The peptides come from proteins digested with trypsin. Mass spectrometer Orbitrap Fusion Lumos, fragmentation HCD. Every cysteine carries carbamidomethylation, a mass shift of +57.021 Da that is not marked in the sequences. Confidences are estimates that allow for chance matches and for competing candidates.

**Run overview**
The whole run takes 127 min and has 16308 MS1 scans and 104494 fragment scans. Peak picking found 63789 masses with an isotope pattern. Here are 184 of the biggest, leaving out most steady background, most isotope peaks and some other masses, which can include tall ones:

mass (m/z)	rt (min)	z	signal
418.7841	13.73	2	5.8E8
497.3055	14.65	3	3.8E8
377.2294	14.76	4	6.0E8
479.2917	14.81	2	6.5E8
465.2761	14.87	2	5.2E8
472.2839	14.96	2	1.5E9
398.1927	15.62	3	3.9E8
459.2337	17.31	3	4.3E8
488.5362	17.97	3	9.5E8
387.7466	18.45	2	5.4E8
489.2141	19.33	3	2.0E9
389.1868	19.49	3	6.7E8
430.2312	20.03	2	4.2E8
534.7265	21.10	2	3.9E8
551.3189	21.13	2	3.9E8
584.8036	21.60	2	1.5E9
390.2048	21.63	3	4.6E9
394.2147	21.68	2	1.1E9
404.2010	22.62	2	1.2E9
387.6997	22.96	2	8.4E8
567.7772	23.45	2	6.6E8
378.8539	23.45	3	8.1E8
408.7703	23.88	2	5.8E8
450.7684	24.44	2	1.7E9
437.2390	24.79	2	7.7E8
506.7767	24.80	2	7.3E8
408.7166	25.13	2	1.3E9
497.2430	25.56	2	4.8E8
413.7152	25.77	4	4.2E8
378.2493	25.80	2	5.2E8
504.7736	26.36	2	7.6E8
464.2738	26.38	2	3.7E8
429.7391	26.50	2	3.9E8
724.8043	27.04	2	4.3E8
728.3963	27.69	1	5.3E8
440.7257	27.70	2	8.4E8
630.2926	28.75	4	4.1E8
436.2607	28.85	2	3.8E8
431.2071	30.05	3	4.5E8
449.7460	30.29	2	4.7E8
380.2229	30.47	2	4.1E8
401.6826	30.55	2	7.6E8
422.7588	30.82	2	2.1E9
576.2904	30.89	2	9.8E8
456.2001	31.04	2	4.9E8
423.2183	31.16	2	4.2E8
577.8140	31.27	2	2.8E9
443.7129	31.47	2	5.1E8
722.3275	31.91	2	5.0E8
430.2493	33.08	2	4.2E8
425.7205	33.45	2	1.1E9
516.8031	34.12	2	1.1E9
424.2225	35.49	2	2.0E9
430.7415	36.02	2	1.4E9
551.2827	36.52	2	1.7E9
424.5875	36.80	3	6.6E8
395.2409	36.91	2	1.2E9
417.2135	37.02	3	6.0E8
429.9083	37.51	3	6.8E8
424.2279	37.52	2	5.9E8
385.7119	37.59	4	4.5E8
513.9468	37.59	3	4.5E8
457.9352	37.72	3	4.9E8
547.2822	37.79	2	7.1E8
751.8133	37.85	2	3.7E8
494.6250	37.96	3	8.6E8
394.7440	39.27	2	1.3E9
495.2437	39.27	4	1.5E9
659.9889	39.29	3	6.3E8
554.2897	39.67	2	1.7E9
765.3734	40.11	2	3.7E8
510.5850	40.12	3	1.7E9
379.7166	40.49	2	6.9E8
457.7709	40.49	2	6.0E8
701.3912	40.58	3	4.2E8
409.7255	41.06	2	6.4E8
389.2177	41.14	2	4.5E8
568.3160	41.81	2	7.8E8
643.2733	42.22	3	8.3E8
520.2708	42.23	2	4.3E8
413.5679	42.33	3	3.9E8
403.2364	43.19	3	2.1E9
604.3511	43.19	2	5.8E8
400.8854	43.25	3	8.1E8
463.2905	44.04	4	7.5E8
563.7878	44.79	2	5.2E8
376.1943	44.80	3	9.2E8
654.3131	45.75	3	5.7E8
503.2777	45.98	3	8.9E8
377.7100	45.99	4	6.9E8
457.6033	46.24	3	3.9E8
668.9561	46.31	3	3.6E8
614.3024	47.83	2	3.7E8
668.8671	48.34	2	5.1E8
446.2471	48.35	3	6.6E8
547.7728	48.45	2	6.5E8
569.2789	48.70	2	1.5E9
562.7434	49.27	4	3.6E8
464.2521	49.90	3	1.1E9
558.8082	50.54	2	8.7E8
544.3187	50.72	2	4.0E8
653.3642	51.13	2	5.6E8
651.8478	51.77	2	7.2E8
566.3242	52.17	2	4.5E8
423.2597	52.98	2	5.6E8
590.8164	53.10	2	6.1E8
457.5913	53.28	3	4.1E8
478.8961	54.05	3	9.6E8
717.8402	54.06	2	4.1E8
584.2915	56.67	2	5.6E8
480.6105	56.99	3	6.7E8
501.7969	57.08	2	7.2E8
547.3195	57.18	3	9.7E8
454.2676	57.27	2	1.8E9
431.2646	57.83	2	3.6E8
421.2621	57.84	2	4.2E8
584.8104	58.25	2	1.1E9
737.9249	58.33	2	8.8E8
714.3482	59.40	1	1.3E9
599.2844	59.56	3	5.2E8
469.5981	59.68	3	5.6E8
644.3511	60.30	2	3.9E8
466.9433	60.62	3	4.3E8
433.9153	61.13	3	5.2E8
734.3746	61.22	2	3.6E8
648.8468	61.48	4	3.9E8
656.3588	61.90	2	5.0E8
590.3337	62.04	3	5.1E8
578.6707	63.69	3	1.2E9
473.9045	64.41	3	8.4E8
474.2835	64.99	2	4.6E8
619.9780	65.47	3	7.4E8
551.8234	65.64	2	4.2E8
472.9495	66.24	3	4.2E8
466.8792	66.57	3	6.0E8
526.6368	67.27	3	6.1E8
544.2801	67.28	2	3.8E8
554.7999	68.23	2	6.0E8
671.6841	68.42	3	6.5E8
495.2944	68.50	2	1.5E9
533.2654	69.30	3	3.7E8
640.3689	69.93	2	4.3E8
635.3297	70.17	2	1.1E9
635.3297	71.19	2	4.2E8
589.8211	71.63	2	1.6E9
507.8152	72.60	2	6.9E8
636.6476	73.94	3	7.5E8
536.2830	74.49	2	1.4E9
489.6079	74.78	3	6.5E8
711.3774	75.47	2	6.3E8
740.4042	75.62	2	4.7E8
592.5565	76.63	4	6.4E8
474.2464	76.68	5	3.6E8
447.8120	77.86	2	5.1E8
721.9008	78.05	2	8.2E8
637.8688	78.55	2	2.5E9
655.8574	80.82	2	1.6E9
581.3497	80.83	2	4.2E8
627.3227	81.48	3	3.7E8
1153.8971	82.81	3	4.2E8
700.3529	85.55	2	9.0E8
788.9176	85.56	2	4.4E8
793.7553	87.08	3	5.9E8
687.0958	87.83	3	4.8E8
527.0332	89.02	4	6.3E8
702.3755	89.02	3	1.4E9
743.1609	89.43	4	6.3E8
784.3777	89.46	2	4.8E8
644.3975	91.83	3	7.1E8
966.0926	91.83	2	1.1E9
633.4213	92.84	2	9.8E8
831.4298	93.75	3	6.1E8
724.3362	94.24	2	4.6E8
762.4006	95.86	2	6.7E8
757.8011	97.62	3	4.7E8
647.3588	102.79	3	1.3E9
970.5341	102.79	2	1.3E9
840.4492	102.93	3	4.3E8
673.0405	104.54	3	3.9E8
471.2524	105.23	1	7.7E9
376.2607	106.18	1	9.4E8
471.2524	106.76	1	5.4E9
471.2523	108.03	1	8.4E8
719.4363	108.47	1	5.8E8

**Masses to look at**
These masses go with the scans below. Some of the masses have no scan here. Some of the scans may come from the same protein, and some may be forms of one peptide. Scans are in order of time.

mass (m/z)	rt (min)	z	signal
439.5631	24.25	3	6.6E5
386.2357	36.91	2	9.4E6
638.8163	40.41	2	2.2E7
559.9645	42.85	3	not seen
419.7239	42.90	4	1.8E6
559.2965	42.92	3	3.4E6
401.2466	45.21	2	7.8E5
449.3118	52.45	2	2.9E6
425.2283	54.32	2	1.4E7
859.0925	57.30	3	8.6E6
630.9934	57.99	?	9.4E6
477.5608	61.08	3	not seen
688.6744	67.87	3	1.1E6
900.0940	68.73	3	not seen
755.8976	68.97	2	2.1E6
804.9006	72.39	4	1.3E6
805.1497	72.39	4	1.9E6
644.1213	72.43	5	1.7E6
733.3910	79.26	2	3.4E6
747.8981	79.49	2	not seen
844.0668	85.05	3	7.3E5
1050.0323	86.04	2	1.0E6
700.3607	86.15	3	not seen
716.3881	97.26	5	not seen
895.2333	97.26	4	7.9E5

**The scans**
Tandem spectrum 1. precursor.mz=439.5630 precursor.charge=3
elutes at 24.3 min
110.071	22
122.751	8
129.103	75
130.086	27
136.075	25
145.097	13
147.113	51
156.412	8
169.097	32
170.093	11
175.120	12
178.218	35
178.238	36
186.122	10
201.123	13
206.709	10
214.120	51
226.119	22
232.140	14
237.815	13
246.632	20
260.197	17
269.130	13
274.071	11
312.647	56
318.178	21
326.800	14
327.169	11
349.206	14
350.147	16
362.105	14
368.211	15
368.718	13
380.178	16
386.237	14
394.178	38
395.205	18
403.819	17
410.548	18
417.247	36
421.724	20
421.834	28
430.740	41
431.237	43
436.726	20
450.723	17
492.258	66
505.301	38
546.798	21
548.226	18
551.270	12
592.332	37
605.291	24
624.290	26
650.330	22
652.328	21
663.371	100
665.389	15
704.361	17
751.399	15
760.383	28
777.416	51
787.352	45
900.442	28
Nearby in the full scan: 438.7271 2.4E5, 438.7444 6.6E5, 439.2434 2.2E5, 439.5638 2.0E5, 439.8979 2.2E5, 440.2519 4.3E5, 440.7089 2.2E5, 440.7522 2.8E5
Assigned peaks: 147.113 -> y1 +K, 318.178 -> y3 +GN, 417.247 -> y4 +V, 546.798 -> y9 2+, 624.290 -> b5, 312.647 -> b5 2+, 787.352 -> b6 +Y, 394.178 -> b6 2+, 900.442 -> b7 +L, 450.723 -> b7 2+, 129.103 -> y1-H2O, 130.086 -> y1-NH3, 110.071 -> Imm-H, 136.075 -> Imm-Y
Peptide: SHRQDYLVGNK (prob. 0.99)

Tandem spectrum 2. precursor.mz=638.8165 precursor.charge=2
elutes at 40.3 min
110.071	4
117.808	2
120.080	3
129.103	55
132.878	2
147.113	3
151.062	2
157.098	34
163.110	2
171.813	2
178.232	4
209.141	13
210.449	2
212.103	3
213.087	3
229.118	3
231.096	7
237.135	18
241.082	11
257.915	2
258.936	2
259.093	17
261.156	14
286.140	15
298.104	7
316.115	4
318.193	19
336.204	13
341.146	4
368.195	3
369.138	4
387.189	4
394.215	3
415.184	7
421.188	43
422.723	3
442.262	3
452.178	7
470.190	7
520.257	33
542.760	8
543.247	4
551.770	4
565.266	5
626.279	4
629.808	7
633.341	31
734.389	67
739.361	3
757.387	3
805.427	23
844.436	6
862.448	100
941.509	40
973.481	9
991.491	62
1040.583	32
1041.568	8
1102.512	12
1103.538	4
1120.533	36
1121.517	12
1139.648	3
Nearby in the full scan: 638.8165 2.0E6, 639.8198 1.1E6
Assigned peaks: 147.113 -> y1 +K, 261.156 -> y3 +GG, 421.188 -> y4 +C, 520.257 -> y5 +V, 633.341 -> y6 +L, 734.389 -> y7 +T, 805.427 -> y8 +A, 862.448 -> y9 +G, 991.491 -> y10 +E, 1120.533 -> y11 +E, 157.098 -> b2 +GV, 286.140 -> b3 +E, 415.184 -> b4 +E, 543.247 -> b6 +GA, 394.215 -> y8-H2O 2+, 844.436 -> y9-H2O, 422.723 -> y9-H2O 2+, 973.481 -> y10-H2O, 551.770 -> y11-H2O 2+, 626.279 -> b7-H2O, 739.361 -> b8-H2O, 129.103 -> a2, 387.189 -> a4, 629.808 -> parent-H2O 2+, 229.118 -> VE internal, 231.096 -> EE-CO internal, 241.082 -> EE-H2O internal, 259.093 -> EE internal, 298.104 -> EEG-H2O internal, 316.115 -> EEG internal
Peptide: GVEEGATLVCGGK (prob. 0.99)

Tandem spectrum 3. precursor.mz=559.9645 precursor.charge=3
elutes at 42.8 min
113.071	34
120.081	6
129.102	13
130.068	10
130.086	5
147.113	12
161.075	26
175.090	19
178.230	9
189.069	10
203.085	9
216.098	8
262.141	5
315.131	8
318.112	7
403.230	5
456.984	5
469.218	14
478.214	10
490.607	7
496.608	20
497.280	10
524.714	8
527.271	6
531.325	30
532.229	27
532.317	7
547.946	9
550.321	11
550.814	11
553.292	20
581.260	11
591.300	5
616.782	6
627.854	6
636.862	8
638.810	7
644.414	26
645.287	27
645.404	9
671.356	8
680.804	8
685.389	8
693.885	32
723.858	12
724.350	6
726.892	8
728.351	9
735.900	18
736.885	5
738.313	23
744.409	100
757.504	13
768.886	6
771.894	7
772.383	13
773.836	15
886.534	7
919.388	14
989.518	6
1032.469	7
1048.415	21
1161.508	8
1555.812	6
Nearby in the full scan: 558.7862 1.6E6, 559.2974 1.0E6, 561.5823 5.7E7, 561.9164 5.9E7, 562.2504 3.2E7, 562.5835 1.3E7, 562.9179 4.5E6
Assigned peaks: 147.113 -> y1 +K, 262.141 -> y2 +D, 531.325 -> y4 +IR, 644.414 -> y5 +L, 757.504 -> y6 +I, 886.534 -> y7 +E, 636.862 -> y10 2+ +EEK, 693.885 -> y11 2+ +N, 744.409 -> y12 2+ +T, 496.608 -> y12 3+, 189.069 -> b2 +GM, 919.388 -> b8, 1032.469 -> b9 +I, 129.102 -> y1-H2O, 130.086 -> y1-NH3, 627.854 -> y10-H2O 2+, 735.900 -> y12-NH3 2+, 161.075 -> a2, 553.292 -> parent-H2O 3+, 216.098 -> TN internal
Peptide: GMTNEEKEILIRDK isolated at M+2 (prob. 0.99)

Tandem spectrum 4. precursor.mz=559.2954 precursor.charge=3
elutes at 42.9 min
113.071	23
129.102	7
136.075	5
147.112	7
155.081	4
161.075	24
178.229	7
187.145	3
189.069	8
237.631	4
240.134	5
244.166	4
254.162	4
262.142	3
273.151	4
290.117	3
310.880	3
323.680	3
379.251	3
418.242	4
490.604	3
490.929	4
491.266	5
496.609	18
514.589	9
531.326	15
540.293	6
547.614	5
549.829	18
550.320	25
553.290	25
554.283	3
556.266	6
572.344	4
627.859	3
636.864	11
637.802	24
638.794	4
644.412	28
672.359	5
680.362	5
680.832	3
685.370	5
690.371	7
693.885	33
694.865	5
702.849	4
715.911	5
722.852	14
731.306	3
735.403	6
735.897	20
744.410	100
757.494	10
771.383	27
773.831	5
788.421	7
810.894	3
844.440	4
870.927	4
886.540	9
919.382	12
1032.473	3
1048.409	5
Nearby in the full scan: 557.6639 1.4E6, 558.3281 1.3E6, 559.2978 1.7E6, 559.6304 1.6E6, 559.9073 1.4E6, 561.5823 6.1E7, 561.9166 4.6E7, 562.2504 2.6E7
Assigned peaks: 147.112 -> y1 +K, 262.142 -> y2 +D, 418.242 -> y3 +R, 531.326 -> y4 +I, 644.412 -> y5 +L, 757.494 -> y6 +I, 379.251 -> y6 2+, 886.540 -> y7 +E, 572.344 -> y9 2+ +EK, 636.864 -> y10 2+ +E, 693.885 -> y11 2+ +N, 744.410 -> y12 2+ +T, 496.609 -> y12 3+, 540.293 -> y13 3+ +M, 189.069 -> b2 +GM, 290.117 -> b3 +T, 919.382 -> b8, 1032.473 -> b9 +I, 129.102 -> y1-H2O, 627.859 -> y10-H2O 2+, 685.370 -> y11-NH3 2+, 735.403 -> y12-H2O 2+, 735.897 -> y12-NH3 2+, 161.075 -> a2, 553.290 -> parent-H2O 3+
Peptide: GMTNEEKEILIRDK (prob. 0.99)

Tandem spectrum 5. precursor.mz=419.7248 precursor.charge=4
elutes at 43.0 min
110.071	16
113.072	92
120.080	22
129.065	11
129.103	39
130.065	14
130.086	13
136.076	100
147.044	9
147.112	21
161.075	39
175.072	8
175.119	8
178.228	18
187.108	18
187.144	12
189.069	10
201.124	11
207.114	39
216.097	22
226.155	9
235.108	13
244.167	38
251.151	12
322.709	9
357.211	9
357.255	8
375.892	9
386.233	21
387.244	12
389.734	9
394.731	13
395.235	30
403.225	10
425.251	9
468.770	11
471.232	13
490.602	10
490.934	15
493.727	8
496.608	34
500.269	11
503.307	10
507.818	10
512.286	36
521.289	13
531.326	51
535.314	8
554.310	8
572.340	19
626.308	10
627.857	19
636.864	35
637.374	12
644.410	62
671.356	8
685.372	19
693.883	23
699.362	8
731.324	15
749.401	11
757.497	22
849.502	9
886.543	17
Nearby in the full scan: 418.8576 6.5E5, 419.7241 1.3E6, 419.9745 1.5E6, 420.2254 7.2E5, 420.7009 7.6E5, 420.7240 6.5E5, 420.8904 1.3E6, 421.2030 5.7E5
The same neutral mass as scan 4, in a different charge state and at about the same time. Recurring here: that scan's y4, y5, y6, y7, y9 2+, y10 2+, y11 2+ and y12 3+.
Assigned peaks: 147.112 -> y1 +K, 531.326 -> y4 +IRD, 644.410 -> y5 +L, 322.709 -> y5 2+, 757.497 -> y6 +I, 886.543 -> y7 +E, 507.818 -> y8 2+ +K, 572.340 -> y9 2+ +E, 636.864 -> y10 2+ +E, 693.883 -> y11 2+ +N, 496.608 -> y12 3+ +T, 189.069 -> b2 +GM, 129.103 -> y1-H2O, 130.086 -> y1-NH3, 627.857 -> y10-H2O 2+, 685.372 -> y11-NH3 2+, 699.362 -> b12-NH3 2+, 161.075 -> a2, 500.269 -> EKEI internal
Peptide: GMTNEEKEILIRDK (prob. 0.99)

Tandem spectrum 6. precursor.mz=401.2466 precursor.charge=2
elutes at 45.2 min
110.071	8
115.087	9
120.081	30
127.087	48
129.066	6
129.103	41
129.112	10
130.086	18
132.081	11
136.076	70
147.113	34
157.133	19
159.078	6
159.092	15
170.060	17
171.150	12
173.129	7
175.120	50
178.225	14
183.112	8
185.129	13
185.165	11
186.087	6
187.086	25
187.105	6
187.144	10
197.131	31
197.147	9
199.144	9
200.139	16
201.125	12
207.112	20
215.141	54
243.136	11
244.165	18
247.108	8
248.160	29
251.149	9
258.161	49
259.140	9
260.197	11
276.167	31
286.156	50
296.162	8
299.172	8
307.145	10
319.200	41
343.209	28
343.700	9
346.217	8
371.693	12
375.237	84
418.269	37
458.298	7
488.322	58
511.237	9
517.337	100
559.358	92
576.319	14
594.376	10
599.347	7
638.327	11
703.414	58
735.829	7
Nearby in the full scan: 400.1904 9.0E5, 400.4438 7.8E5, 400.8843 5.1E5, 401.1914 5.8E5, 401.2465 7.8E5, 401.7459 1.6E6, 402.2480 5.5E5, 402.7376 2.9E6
Assigned peaks: 175.120 -> y1 +R, 276.167 -> y2 +T, 375.237 -> y3 +V, 488.322 -> y4 +L, 559.358 -> y5 +A, 243.136 -> b2 +EL, 259.140 -> y2-NH3, 296.162 -> b3-H2O, 215.141 -> a2
Peptide: ELALVTR (prob. 0.80)
Likely interfering peptide: VWVVATK [z=2] - 147.113 -> y1, 248.160 -> y2, 286.156 -> b2, 319.200 -> y3, 418.269 -> y4, 517.337 -> y5, 703.414 -> y6

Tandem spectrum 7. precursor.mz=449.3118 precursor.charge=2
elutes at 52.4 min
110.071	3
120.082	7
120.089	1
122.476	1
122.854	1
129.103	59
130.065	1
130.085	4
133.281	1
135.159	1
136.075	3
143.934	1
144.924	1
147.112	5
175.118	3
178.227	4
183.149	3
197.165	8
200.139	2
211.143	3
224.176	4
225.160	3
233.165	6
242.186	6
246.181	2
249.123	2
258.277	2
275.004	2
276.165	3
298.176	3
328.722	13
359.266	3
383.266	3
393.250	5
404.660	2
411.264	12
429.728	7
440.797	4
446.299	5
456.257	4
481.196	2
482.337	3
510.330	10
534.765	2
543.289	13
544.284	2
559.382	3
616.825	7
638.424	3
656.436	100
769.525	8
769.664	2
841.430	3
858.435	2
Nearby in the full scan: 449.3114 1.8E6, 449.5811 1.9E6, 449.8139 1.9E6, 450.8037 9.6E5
Assigned peaks: 147.112 -> y1 +K, 246.181 -> y2 +V, 359.266 -> y3 +L, 446.299 -> y4 +S, 559.382 -> y5 +L, 656.436 -> y6 +P, 328.722 -> y6 2+, 769.525 -> y7 +I, 242.186 -> b2 +KI, 129.103 -> y1-H2O, 130.085 -> y1-NH3, 638.424 -> y6-H2O, 224.176 -> b2-H2O, 225.160 -> b2-NH3, 440.797 -> parent-NH3 2+, 183.149 -> IP-CO internal, 211.143 -> IP internal, 298.176 -> PLS internal, 510.330 -> PLSLV internal
Peptide: KIPLSLVK (prob. 0.99)

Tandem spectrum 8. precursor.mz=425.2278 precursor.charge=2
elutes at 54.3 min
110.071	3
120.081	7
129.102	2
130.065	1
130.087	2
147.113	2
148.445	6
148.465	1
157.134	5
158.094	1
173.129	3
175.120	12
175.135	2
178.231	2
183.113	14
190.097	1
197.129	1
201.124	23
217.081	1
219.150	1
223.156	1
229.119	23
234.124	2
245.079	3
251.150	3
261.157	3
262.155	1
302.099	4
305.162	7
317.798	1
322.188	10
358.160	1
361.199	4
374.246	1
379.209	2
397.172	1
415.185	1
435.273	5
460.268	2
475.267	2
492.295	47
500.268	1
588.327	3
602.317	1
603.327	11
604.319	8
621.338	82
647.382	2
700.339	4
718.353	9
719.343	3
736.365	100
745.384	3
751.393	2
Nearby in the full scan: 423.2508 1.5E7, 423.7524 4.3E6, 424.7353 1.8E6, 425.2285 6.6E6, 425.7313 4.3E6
Assigned peaks: 175.120 -> y1 +R, 322.188 -> y2 +F, 435.273 -> y3 +L, 492.295 -> y4 +G, 621.338 -> y5 +E, 736.365 -> y6 +D, 229.119 -> b2 +LD, 358.160 -> b3 +E, 415.185 -> b4 +G, 158.094 -> y1-NH3, 305.162 -> y2-NH3, 475.267 -> y4-NH3, 603.327 -> y5-H2O, 718.353 -> y6-H2O, 719.343 -> y6-NH3, 397.172 -> b4-H2O, 201.124 -> a2, 217.081 -> DE-CO internal, 245.079 -> DE internal, 302.099 -> DEG internal, 120.081 -> Imm-F
Peptide: LDEGLFR (prob. 0.99)

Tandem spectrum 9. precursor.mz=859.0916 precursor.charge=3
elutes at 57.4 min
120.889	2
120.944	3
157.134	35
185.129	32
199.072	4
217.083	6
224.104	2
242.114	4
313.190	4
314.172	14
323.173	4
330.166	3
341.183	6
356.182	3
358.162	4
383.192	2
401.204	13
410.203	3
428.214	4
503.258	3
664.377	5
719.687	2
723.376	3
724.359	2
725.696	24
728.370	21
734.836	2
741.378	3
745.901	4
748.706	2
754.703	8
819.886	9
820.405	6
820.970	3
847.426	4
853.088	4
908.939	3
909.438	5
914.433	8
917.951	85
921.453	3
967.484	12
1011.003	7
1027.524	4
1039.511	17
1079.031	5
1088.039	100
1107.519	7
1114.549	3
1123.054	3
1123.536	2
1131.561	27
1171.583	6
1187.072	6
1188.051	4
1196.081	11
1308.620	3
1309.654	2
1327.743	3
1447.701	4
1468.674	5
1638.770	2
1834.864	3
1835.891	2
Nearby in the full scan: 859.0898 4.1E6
Assigned peaks: 503.258 -> y5, 728.370 -> y7 +PQ, 914.433 -> y9 +GE, 1027.524 -> y10 +L, 1114.549 -> y11 +S, 1171.583 -> y12 +G, 1308.620 -> y13 +H, 1468.674 -> y14 +C, 734.836 -> y14 2+, 1638.770 -> y16 +GI, 819.886 -> y16 2+, 917.951 -> y18 2+ +PV, 967.484 -> y19 2+ +V, 1011.003 -> y20 2+ +S, 1039.511 -> y21 2+ +G, 1088.039 -> y22 2+ +P, 1131.561 -> y23 2+ +S, 754.703 -> y23 3+, 1196.081 -> y24 2+ +E, 185.129 -> b2 +AL, 314.172 -> b3 +E, 401.204 -> b4 +S, 741.378 -> b8, 908.939 -> y18-H2O 2+, 909.438 -> y18-NH3 2+, 1079.031 -> y22-H2O 2+, 1123.054 -> y23-NH3 2+, 1187.072 -> y24-H2O 2+, 383.192 -> b4-H2O, 723.376 -> b8-H2O, 157.134 -> a2, 853.088 -> parent-H2O 3+, 199.072 -> ES-H2O internal, 217.083 -> ES internal, 224.104 -> SPG-H2O internal, 242.114 -> SPG internal, 330.166 -> LES internal, 341.183 -> PGSV internal
Peptide: ALESPGSVPVGICHGSLGEPQGNQGK (prob. 0.99)

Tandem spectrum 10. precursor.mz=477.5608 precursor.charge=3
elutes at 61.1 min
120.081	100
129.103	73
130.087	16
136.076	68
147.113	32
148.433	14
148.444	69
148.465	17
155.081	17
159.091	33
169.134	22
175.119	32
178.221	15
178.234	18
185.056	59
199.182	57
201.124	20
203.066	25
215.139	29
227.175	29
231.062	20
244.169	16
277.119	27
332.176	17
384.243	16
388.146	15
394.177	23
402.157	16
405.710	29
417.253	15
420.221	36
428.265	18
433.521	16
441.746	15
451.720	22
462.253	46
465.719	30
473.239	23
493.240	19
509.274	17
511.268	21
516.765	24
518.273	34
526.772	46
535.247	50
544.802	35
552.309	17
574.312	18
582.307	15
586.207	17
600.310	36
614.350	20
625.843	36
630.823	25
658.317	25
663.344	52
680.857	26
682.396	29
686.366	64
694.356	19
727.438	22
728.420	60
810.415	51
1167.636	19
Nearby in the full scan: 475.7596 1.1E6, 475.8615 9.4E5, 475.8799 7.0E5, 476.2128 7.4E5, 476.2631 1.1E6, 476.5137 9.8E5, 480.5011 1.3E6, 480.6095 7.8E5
Assigned peaks: 175.119 -> y1 +R, 420.221 -> y4 +SAS, 535.247 -> y5 +D, 663.344 -> y6 +K, 332.176 -> y6 2+, 810.415 -> y7 +F, 405.710 -> y7 2+, 462.253 -> y8 2+ +I, 526.772 -> y9 2+ +E, 600.310 -> y10 2+ +F, 231.062 -> b2 +DD, 203.066 -> a2, 120.081 -> Imm-F
Peptide: DDFEIFKDSASR isolated at M+1 (prob. 0.99)

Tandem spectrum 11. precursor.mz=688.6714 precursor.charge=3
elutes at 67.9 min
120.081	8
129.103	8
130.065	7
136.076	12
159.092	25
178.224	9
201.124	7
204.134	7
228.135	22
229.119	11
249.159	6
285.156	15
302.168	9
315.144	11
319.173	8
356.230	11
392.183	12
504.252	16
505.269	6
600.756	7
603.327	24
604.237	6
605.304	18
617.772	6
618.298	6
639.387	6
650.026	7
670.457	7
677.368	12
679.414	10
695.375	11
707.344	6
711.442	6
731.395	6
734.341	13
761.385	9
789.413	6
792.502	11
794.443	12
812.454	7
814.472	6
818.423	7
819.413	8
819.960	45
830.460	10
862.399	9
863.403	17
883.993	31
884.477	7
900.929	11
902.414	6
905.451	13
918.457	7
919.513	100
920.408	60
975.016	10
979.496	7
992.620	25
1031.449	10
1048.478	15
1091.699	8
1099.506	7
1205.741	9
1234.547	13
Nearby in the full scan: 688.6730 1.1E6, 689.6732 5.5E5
Assigned peaks: 319.173 -> y3 +SGR, 504.252 -> y5 +GQ, 605.304 -> y6 +T, 734.341 -> y7 +E, 920.408 -> y9 +GE, 1048.478 -> y10 +Q, 1234.547 -> y11 +W, 617.772 -> y11 2+, 618.298 -> b7, 731.395 -> b8 +L, 830.460 -> b9 +V, 902.414 -> y9-H2O, 1031.449 -> y10-NH3, 812.454 -> b9-H2O, 159.092 -> Imm-W
Peptide: TSTASGLLVWQGEETGQSGR (prob. 0.90)

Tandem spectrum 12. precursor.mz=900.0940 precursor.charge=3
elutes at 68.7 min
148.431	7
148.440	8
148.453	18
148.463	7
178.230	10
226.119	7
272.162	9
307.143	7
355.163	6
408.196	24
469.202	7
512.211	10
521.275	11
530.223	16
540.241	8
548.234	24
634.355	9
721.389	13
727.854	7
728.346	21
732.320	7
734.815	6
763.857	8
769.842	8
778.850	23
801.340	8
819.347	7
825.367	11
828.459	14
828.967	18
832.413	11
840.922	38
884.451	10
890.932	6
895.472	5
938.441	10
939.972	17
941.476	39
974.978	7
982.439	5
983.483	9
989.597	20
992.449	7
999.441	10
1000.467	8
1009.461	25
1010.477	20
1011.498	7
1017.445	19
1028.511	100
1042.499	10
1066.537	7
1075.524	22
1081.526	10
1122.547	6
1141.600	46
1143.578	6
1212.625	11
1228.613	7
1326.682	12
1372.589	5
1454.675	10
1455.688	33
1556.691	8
Assigned peaks: 307.143 -> y2 +CK, 408.196 -> y3 +T, 521.275 -> y4 +L, 634.355 -> y5 +L, 721.389 -> y6 +S, 884.451 -> y7 +Y, 941.476 -> y8 +G, 1028.511 -> y9 +S, 1141.600 -> y10 +I, 1212.625 -> y11 +A, 1326.682 -> y12 +N, 1455.688 -> y13 +E, 728.346 -> y13 2+, 840.922 -> y15 2+ +PQ, 939.972 -> y17 2+ +PT, 983.483 -> y18 2+ +S, 1075.524 -> y20 2+ +PS, 548.234 -> b6, 732.320 -> b8 +PS, 819.347 -> b9 +S, 1017.445 -> b11 +PT, 1556.691 -> b16, 1011.498 -> y9-NH3, 832.413 -> y15-NH3 2+, 974.978 -> y18-NH3 2+, 1066.537 -> y20-H2O 2+, 530.223 -> b6-H2O, 801.340 -> b9-H2O, 999.441 -> b11-H2O, 226.119 -> PQ internal, 272.162 -> AIS internal, 355.163 -> PQE internal, 469.202 -> PQEN internal, 540.241 -> PQENA internal
Peptide: TSQSGSPSSPTPQENAISGYSLLTCK isolated at M+1 (prob. 0.99)

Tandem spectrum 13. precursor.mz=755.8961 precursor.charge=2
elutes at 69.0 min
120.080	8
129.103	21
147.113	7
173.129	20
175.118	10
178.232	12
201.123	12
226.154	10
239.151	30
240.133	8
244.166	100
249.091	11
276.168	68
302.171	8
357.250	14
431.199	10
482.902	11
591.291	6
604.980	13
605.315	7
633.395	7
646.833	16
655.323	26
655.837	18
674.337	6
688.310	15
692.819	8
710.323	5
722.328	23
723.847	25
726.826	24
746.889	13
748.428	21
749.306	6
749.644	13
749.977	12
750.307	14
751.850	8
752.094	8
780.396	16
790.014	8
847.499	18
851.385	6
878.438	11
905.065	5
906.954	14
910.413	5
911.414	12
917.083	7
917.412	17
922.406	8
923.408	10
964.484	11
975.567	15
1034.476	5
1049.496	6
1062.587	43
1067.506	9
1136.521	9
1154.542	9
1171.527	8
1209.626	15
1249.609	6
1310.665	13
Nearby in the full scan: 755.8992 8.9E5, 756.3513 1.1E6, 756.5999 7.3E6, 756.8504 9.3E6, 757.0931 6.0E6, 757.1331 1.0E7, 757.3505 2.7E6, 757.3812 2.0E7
Assigned peaks: 147.113 -> y1 +K, 244.166 -> y2 +P, 357.250 -> y3 +I, 633.395 -> y5 +LY, 748.428 -> y6 +D, 847.499 -> y7 +V, 975.567 -> y8 +Q, 1062.587 -> y9 +S, 1209.626 -> y10 +M(ox), 605.315 -> y10 2+, 1310.665 -> y11 +T, 655.837 -> y11 2+, 201.123 -> b2 +SL, 302.171 -> b3 +T, 1154.542 -> b10, 129.103 -> y1-H2O, 226.154 -> y2-H2O, 646.833 -> y11-H2O 2+, 431.199 -> b4-H2O, 1136.521 -> b10-H2O, 1249.609 -> b11-H2O, 173.129 -> a2, 746.889 -> parent-H2O 2+, 249.091 -> TM(ox) internal
Peptide: SLTM(ox)SQVDLYIPK (prob. 0.99)

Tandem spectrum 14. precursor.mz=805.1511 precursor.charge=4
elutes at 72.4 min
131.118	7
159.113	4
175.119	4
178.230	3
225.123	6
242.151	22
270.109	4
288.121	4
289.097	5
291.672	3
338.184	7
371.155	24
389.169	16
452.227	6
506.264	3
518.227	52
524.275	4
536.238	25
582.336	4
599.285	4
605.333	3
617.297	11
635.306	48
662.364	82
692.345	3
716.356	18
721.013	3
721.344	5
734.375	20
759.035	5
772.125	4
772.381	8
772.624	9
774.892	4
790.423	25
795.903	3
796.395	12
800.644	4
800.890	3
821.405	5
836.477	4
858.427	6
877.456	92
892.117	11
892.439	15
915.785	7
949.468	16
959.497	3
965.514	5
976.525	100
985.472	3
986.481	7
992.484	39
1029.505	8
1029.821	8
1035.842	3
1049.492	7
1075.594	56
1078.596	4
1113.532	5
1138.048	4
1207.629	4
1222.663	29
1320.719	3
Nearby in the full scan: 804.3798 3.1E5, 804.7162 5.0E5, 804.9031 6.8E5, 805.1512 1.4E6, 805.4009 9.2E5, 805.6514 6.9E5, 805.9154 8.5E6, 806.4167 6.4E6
Assigned peaks: 175.119 -> y1 +R, 716.356 -> y12 2+, 721.013 -> y18 3+, 796.395 -> y20 3+ +LL, 858.427 -> y21 3+ +W, 892.117 -> y22 3+ +T, 915.785 -> y23 3+ +A, 949.468 -> y24 3+ +T, 992.484 -> y25 3+ +E, 242.151 -> b2 +LQ, 1113.532 -> y9-NH3, 225.123 -> b2-NH3, 800.644 -> parent-NH3 4+, 721.344 -> y18 3+ isotope, 800.890 -> parent-NH3 4+ isotope
Peptide: LQETATWLLSQQRDDGPFHDPCPVIHR isolated at M+1 (prob. 0.65)

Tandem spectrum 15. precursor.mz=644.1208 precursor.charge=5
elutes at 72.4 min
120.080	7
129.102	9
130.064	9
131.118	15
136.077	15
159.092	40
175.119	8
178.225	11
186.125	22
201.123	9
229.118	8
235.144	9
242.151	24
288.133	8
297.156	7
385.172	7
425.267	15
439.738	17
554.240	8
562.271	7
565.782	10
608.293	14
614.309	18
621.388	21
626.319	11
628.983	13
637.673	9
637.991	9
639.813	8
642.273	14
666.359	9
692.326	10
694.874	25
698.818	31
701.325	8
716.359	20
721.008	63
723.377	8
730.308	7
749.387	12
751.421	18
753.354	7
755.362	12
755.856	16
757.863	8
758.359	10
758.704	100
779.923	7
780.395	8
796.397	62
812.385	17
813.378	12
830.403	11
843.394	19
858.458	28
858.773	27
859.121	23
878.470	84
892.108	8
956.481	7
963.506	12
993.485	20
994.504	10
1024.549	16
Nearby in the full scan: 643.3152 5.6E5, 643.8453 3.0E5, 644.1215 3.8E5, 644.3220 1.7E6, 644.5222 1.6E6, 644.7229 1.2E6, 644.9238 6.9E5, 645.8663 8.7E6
Assigned peaks: 175.119 -> y1 +R, 425.267 -> y3 +IH, 621.388 -> y5 +PV, 878.470 -> y7 +PC, 439.738 -> y7 2+, 565.782 -> y9 2+ +HD, 716.359 -> y12 2+ +GPF, 721.008 -> y18 3+, 758.704 -> y19 3+ +L, 796.397 -> y20 3+ +L, 892.108 -> y22 3+ +TW, 242.151 -> b2 +LQ, 830.403 -> b7, 626.319 -> b6-H2O, 813.378 -> b7-NH3, 201.123 -> LS internal, 288.133 -> TW internal, 120.080 -> Imm-F, 159.092 -> Imm-W
Peptide: LQETATWLLSQQRDDGPFHDPCPVIHR (prob. 0.90)

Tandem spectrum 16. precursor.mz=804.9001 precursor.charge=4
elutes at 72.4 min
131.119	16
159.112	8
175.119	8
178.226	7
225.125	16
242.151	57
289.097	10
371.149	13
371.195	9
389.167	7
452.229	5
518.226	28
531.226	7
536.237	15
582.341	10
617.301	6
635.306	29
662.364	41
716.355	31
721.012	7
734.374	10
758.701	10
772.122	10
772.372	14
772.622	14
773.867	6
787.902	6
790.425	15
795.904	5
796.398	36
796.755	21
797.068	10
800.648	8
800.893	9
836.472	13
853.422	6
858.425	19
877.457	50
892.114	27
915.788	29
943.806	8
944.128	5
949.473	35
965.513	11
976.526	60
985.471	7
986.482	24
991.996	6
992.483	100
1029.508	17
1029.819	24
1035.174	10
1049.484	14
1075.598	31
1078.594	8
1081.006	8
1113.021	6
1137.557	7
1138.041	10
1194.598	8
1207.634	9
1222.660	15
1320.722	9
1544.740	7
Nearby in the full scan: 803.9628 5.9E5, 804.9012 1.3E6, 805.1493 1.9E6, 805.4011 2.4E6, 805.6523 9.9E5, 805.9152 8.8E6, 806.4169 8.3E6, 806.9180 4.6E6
The same neutral mass as scan 15, at another charge and at about the same time. Shared peaks include that scan's b2, y1, y12 2+, y18 3+, y19 3+, y20 3+ and y22 3+.
Assigned peaks: 175.119 -> y1 +R, 716.355 -> y12 2+, 773.867 -> y13 2+ +D, 1081.006 -> y18 2+, 721.012 -> y18 3+, 1137.557 -> y19 2+ +L, 758.701 -> y19 3+, 796.398 -> y20 3+ +L, 858.425 -> y21 3+ +W, 892.114 -> y22 3+ +T, 915.788 -> y23 3+ +A, 949.473 -> y24 3+ +T, 992.483 -> y25 3+ +E, 1035.174 -> y26 3+ +Q, 242.151 -> b2 +LQ, 371.195 -> b3 +E, 225.125 -> b2-NH3, 800.648 -> parent-NH3 4+, 800.893 -> parent-NH3 4+ isotope
Peptide: LQETATWLLSQQRDDGPFHDPCPVIHR (prob. 0.90)

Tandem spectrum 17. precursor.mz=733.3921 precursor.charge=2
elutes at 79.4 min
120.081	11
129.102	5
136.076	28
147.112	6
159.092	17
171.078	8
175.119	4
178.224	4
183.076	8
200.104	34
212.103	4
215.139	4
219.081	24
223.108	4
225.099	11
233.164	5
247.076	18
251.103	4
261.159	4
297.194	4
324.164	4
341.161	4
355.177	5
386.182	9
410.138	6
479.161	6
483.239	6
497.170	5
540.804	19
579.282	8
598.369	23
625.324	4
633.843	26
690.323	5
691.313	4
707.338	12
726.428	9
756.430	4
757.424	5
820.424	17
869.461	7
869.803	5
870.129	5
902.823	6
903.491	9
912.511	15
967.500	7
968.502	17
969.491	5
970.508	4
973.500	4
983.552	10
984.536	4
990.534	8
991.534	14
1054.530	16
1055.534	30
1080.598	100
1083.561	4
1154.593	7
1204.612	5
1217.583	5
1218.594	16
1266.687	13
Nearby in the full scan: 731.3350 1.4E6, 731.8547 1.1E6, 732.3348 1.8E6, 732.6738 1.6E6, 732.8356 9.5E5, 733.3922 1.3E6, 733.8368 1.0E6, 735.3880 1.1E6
Assigned peaks: 175.119 -> y1 +R, 598.369 -> y5, 726.428 -> y6 +Q, 912.511 -> y7 +W, 983.552 -> y8 +A, 1080.598 -> y9 +P, 540.804 -> y9 2+, 1266.687 -> y10 +W, 633.843 -> y10 2+, 200.104 -> b2 +AQ, 386.182 -> b3 +W, 483.239 -> b4 +P, 625.324 -> y10-NH3 2+, 183.076 -> b2-NH3, 355.177 -> WPA internal, 159.092 -> Imm-W
Peptide: AQWPAWQPLNVR (prob. 0.99)

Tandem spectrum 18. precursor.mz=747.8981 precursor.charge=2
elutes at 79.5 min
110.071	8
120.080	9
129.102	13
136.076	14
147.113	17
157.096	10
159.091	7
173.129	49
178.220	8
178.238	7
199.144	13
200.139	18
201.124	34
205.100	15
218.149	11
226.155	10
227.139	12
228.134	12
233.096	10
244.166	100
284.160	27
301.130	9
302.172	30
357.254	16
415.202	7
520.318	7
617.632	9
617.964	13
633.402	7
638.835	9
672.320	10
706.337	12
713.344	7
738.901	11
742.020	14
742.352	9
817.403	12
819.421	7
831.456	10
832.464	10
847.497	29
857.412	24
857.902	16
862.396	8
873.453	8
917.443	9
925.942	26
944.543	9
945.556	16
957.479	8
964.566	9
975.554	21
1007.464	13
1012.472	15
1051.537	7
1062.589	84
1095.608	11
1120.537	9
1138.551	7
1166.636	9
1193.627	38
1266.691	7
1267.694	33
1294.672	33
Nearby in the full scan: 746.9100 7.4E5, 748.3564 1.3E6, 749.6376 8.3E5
Relative to scan 13, the neutral mass is about 16.00 Da lighter. Recurring here: scan 13's b3, y1, y2, y3, y5, y7, y8 and y9. Moved by the same mass: scan 13's b10 to 1138.551, y10 to 1193.627, y11 to 1294.672.
Assigned peaks: 147.113 -> y1 +K, 244.166 -> y2 +P, 357.254 -> y3 +I, 520.318 -> y4 +Y, 633.402 -> y5 +L, 847.497 -> y7 +VD, 975.554 -> y8 +Q, 1062.589 -> y9 +S, 1193.627 -> y10 +M, 1294.672 -> y11 +T, 201.124 -> b2 +SL, 302.172 -> b3 +T, 862.396 -> b8, 1138.551 -> b10 +LY, 129.102 -> y1-H2O, 226.155 -> y2-H2O, 227.139 -> y2-NH3, 638.835 -> y11-H2O 2+, 284.160 -> b3-H2O, 415.202 -> b4-H2O, 957.479 -> b9-H2O, 1120.537 -> b10-H2O, 173.129 -> a2, 738.901 -> parent-H2O 2+, 200.139 -> QV-CO internal, 205.100 -> TM-CO internal, 228.134 -> QV internal, 233.096 -> TM internal, 136.076 -> Imm-Y
Peptide: SLTMSQVDLYIPK (prob. 0.99)

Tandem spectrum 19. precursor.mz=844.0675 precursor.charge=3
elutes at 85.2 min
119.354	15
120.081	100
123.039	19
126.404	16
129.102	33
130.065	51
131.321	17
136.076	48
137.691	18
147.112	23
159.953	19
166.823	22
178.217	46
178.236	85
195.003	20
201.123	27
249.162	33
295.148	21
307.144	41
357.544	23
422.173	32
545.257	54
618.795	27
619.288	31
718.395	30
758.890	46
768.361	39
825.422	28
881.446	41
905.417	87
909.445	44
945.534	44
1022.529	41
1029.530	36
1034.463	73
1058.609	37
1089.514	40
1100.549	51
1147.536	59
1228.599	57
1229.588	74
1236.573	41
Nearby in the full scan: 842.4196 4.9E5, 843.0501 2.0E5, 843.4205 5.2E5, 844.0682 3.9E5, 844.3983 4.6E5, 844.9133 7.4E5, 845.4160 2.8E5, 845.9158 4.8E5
Assigned peaks: 147.112 -> y1 +K, 307.144 -> y2 +C, 422.173 -> y3 +D, 905.417 -> y7, 1034.463 -> y8 +E, 1147.536 -> y9 +I, 1089.514 -> b11, 545.257 -> b11 2+, 1236.573 -> b12 +F, 618.795 -> b12 2+, 129.102 -> y1-H2O, 120.081 -> Imm-F
Peptide: EAGSEKDTSLAFFIENQLQDCK (prob. 0.90)

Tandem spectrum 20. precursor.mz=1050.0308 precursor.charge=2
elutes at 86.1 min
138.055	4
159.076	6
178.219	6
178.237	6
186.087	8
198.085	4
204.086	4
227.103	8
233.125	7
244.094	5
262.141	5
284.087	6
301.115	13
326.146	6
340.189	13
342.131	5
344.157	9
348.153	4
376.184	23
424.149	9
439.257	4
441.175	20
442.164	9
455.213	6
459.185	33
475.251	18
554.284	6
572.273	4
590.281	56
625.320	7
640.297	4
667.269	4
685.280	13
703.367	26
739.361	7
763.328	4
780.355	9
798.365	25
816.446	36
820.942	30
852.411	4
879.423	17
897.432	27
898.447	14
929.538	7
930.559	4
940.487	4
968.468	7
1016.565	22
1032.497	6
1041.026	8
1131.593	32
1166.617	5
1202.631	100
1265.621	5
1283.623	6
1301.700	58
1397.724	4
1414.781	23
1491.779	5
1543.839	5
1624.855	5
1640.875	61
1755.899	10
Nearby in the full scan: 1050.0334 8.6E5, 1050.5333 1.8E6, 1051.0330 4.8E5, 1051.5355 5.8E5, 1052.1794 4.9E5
Assigned peaks: 262.141 -> y2 +DK, 376.184 -> y3 +N, 475.251 -> y4 +V, 590.281 -> y5 +D, 703.367 -> y6 +I, 816.446 -> y7 +L, 929.538 -> y8 +I, 1016.565 -> y9 +S, 1131.593 -> y10 +D, 1202.631 -> y11 +A, 1301.700 -> y12 +V, 1414.781 -> y13 +L, 1543.839 -> y14 +E, 1640.875 -> y15 +P, 820.942 -> y15 2+, 1755.899 -> y16 +D, 159.076 -> b2 +GT, 344.157 -> b4 +GQ, 459.185 -> b5 +D, 685.280 -> b7 +PE, 798.365 -> b8 +L, 897.432 -> b9 +V, 968.468 -> b10 +A, 1283.623 -> b13 +DSI, 572.273 -> y5-H2O, 198.085 -> b3-H2O, 326.146 -> b4-H2O, 441.175 -> b5-H2O, 442.164 -> b5-NH3, 667.269 -> b7-H2O, 780.355 -> b8-H2O, 879.423 -> b9-H2O, 1491.779 -> b15-H2O, 1041.026 -> parent-H2O 2+, 186.087 -> GQ internal, 227.103 -> PE internal, 244.094 -> QD internal, 301.115 -> GQD internal, 340.189 -> PEL internal, 342.131 -> DPE internal, 439.257 -> PELV internal, 455.213 -> DPEL internal, 625.320 -> PELVAD internal
Peptide: GTGQDPELVADSILIDVNDK (prob. 0.99)

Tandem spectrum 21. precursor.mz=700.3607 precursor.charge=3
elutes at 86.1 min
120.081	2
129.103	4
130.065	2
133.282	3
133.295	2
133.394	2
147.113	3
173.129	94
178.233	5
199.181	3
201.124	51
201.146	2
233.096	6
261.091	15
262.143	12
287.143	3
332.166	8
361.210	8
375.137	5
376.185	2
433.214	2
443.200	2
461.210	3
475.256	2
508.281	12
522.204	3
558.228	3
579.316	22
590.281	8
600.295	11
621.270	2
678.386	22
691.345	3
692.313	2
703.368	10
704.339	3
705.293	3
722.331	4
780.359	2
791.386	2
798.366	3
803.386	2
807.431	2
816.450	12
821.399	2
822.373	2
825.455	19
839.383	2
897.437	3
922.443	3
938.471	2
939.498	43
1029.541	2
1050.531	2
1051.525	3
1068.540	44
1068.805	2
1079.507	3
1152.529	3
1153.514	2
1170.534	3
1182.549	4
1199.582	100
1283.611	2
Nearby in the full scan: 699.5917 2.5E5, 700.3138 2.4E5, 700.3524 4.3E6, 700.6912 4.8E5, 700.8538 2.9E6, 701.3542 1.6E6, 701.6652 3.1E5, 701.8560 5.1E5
Same neutral mass as scan 20, at another charge and at about the same time. Recurring here: that scan's b9, b13, y2, y3, y4, y5, y6 and y7.
Assigned peaks: 147.113 -> y1 +K, 262.143 -> y2 +D, 376.185 -> y3 +N, 475.256 -> y4 +V, 590.281 -> y5 +D, 703.368 -> y6 +I, 816.450 -> y7 +L, 798.366 -> b8, 897.437 -> b9 +V, 1170.534 -> b12 +ADS, 1283.611 -> b13 +I, 129.103 -> y1-H2O, 780.359 -> b8-H2O, 1152.529 -> b12-H2O, 1153.514 -> b12-NH3
Peptide: GTGQDPELVADSILIDVNDK (prob. 0.90)
Likely interfering peptide: TVMENFVAFVDK [z=2] - 201.124 -> b2, 332.166 -> b3, 361.210 -> y3, 461.210 -> b4, 508.281 -> y4, 579.316 -> y5, 678.386 -> y6, 825.455 -> y7, 939.498 -> y8, 1068.540 -> y9, 1199.582 -> y10

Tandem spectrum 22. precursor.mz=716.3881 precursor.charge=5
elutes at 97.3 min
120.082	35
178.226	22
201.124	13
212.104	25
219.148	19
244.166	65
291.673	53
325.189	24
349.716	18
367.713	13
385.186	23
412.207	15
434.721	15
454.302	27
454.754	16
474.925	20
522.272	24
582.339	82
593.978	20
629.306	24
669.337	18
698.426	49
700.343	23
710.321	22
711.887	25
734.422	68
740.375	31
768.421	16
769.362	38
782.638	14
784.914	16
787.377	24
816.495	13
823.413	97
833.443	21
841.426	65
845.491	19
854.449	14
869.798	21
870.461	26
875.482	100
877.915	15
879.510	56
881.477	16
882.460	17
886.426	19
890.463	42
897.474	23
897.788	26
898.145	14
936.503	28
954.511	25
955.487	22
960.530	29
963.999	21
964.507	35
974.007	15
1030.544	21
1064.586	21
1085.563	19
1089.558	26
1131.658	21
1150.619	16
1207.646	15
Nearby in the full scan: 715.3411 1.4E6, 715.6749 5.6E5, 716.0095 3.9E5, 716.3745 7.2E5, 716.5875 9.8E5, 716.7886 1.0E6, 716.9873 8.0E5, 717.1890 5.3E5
Assigned peaks: 244.166 -> y2 +PK, 454.302 -> y4 +PL, 698.426 -> y6 +PF, 349.716 -> y6 2+, 845.491 -> y7 +F, 960.530 -> y8 +D, 1089.558 -> y9 +E, 1150.619 -> y19 2+, 875.482 -> y22 3+ +PNL, 212.104 -> b4 2+, 522.272 -> b5 +V, 669.337 -> b6 +F, 740.375 -> b7 +A, 841.426 -> b8 +T, 954.511 -> b9 +L, 964.507 -> y16-H2O 2+, 1085.563 -> y18-NH3 2+, 823.413 -> b8-H2O, 412.207 -> b8-H2O 2+, 936.503 -> b9-H2O, 201.124 -> a2, 325.189 -> LPN internal, 120.082 -> Imm-F
Peptide: IDHGVFATLPNLLQLHLQHNNLEDFPFPLPK (prob. 0.90)

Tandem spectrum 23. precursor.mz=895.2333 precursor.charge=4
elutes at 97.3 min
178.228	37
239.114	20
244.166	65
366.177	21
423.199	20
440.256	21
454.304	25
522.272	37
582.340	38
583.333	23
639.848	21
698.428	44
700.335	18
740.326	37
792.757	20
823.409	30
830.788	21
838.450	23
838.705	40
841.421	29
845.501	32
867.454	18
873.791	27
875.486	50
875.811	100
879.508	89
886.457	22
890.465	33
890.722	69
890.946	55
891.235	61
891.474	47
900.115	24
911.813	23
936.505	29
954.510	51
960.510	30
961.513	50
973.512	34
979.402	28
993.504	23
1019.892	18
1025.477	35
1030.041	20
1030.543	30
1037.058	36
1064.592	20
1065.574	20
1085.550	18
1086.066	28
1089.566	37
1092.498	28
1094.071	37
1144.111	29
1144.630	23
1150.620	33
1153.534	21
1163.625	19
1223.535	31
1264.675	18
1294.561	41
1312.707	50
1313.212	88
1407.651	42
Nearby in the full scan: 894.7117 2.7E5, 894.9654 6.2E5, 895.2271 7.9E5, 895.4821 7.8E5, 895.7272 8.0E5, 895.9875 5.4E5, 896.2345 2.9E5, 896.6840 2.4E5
The same neutral mass as scan 22, in a different charge state and at about the same time. Shared peaks include that scan's y2, y4, y6, y7, y8, y9, y19 2+ and y22 3+.
Assigned peaks: 244.166 -> y2 +PK, 454.304 -> y4 +PL, 698.428 -> y6 +PF, 845.501 -> y7 +F, 960.510 -> y8 +D, 1089.566 -> y9 +E, 973.512 -> y16 2+, 1030.041 -> y17 2+ +L, 1094.071 -> y18 2+ +Q, 1150.620 -> y19 2+ +L, 1312.707 -> y22 2+ +PNL, 875.486 -> y22 3+, 366.177 -> b3 +IDH, 423.199 -> b4 +G, 522.272 -> b5 +V, 841.421 -> b8 +FAT, 954.510 -> b9 +L, 639.848 -> b12 2+ +PNL, 792.757 -> b21 3+, 911.813 -> b24 3+ +LED, 1085.550 -> y18-NH3 2+, 823.409 -> b8-H2O, 936.505 -> b9-H2O, 1065.574 -> b19-H2O 2+, 890.722 -> parent-H2O 4+, 1030.543 -> y17 2+ isotope, 1313.212 -> y22 2+ isotope
Peptide: IDHGVFATLPNLLQLHLQHNNLEDFPFPLPK (prob. 0.99)

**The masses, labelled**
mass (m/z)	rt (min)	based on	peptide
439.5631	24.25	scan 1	SHRQDYLVGNK
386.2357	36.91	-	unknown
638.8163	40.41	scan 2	GVEEGATLVCGGK
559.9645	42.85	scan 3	GMTNEEKEILIRDK isolated at M+2
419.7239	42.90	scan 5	GMTNEEKEILIRDK
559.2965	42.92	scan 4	GMTNEEKEILIRDK
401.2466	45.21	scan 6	ELALVTR (uncertain)
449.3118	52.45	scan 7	KIPLSLVK
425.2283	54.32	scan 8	LDEGLFR
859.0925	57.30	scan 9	ALESPGSVPVGICHGSLGEPQGNQGK
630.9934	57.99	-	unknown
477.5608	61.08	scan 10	DDFEIFKDSASR isolated at M+1
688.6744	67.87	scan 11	TSTASGLLVWQGEETGQSGR
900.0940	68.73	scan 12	TSQSGSPSSPTPQENAISGYSLLTCK isolated at M+1
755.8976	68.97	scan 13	SLTM(ox)SQVDLYIPK
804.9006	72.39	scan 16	LQETATWLLSQQRDDGPFHDPCPVIHR
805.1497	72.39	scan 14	LQETATWLLSQQRDDGPFHDPCPVIHR isolated at M+1 (uncertain)
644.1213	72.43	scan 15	LQETATWLLSQQRDDGPFHDPCPVIHR
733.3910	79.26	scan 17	AQWPAWQPLNVR
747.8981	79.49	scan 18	SLTMSQVDLYIPK
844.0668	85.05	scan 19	EAGSEKDTSLAFFIENQLQDCK
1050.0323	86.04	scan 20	GTGQDPELVADSILIDVNDK
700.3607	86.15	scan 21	GTGQDPELVADSILIDVNDK
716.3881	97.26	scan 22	IDHGVFATLPNLLQLHLQHNNLEDFPFPLPK
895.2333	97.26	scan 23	IDHGVFATLPNLLQLHLQHNNLEDFPFPLPK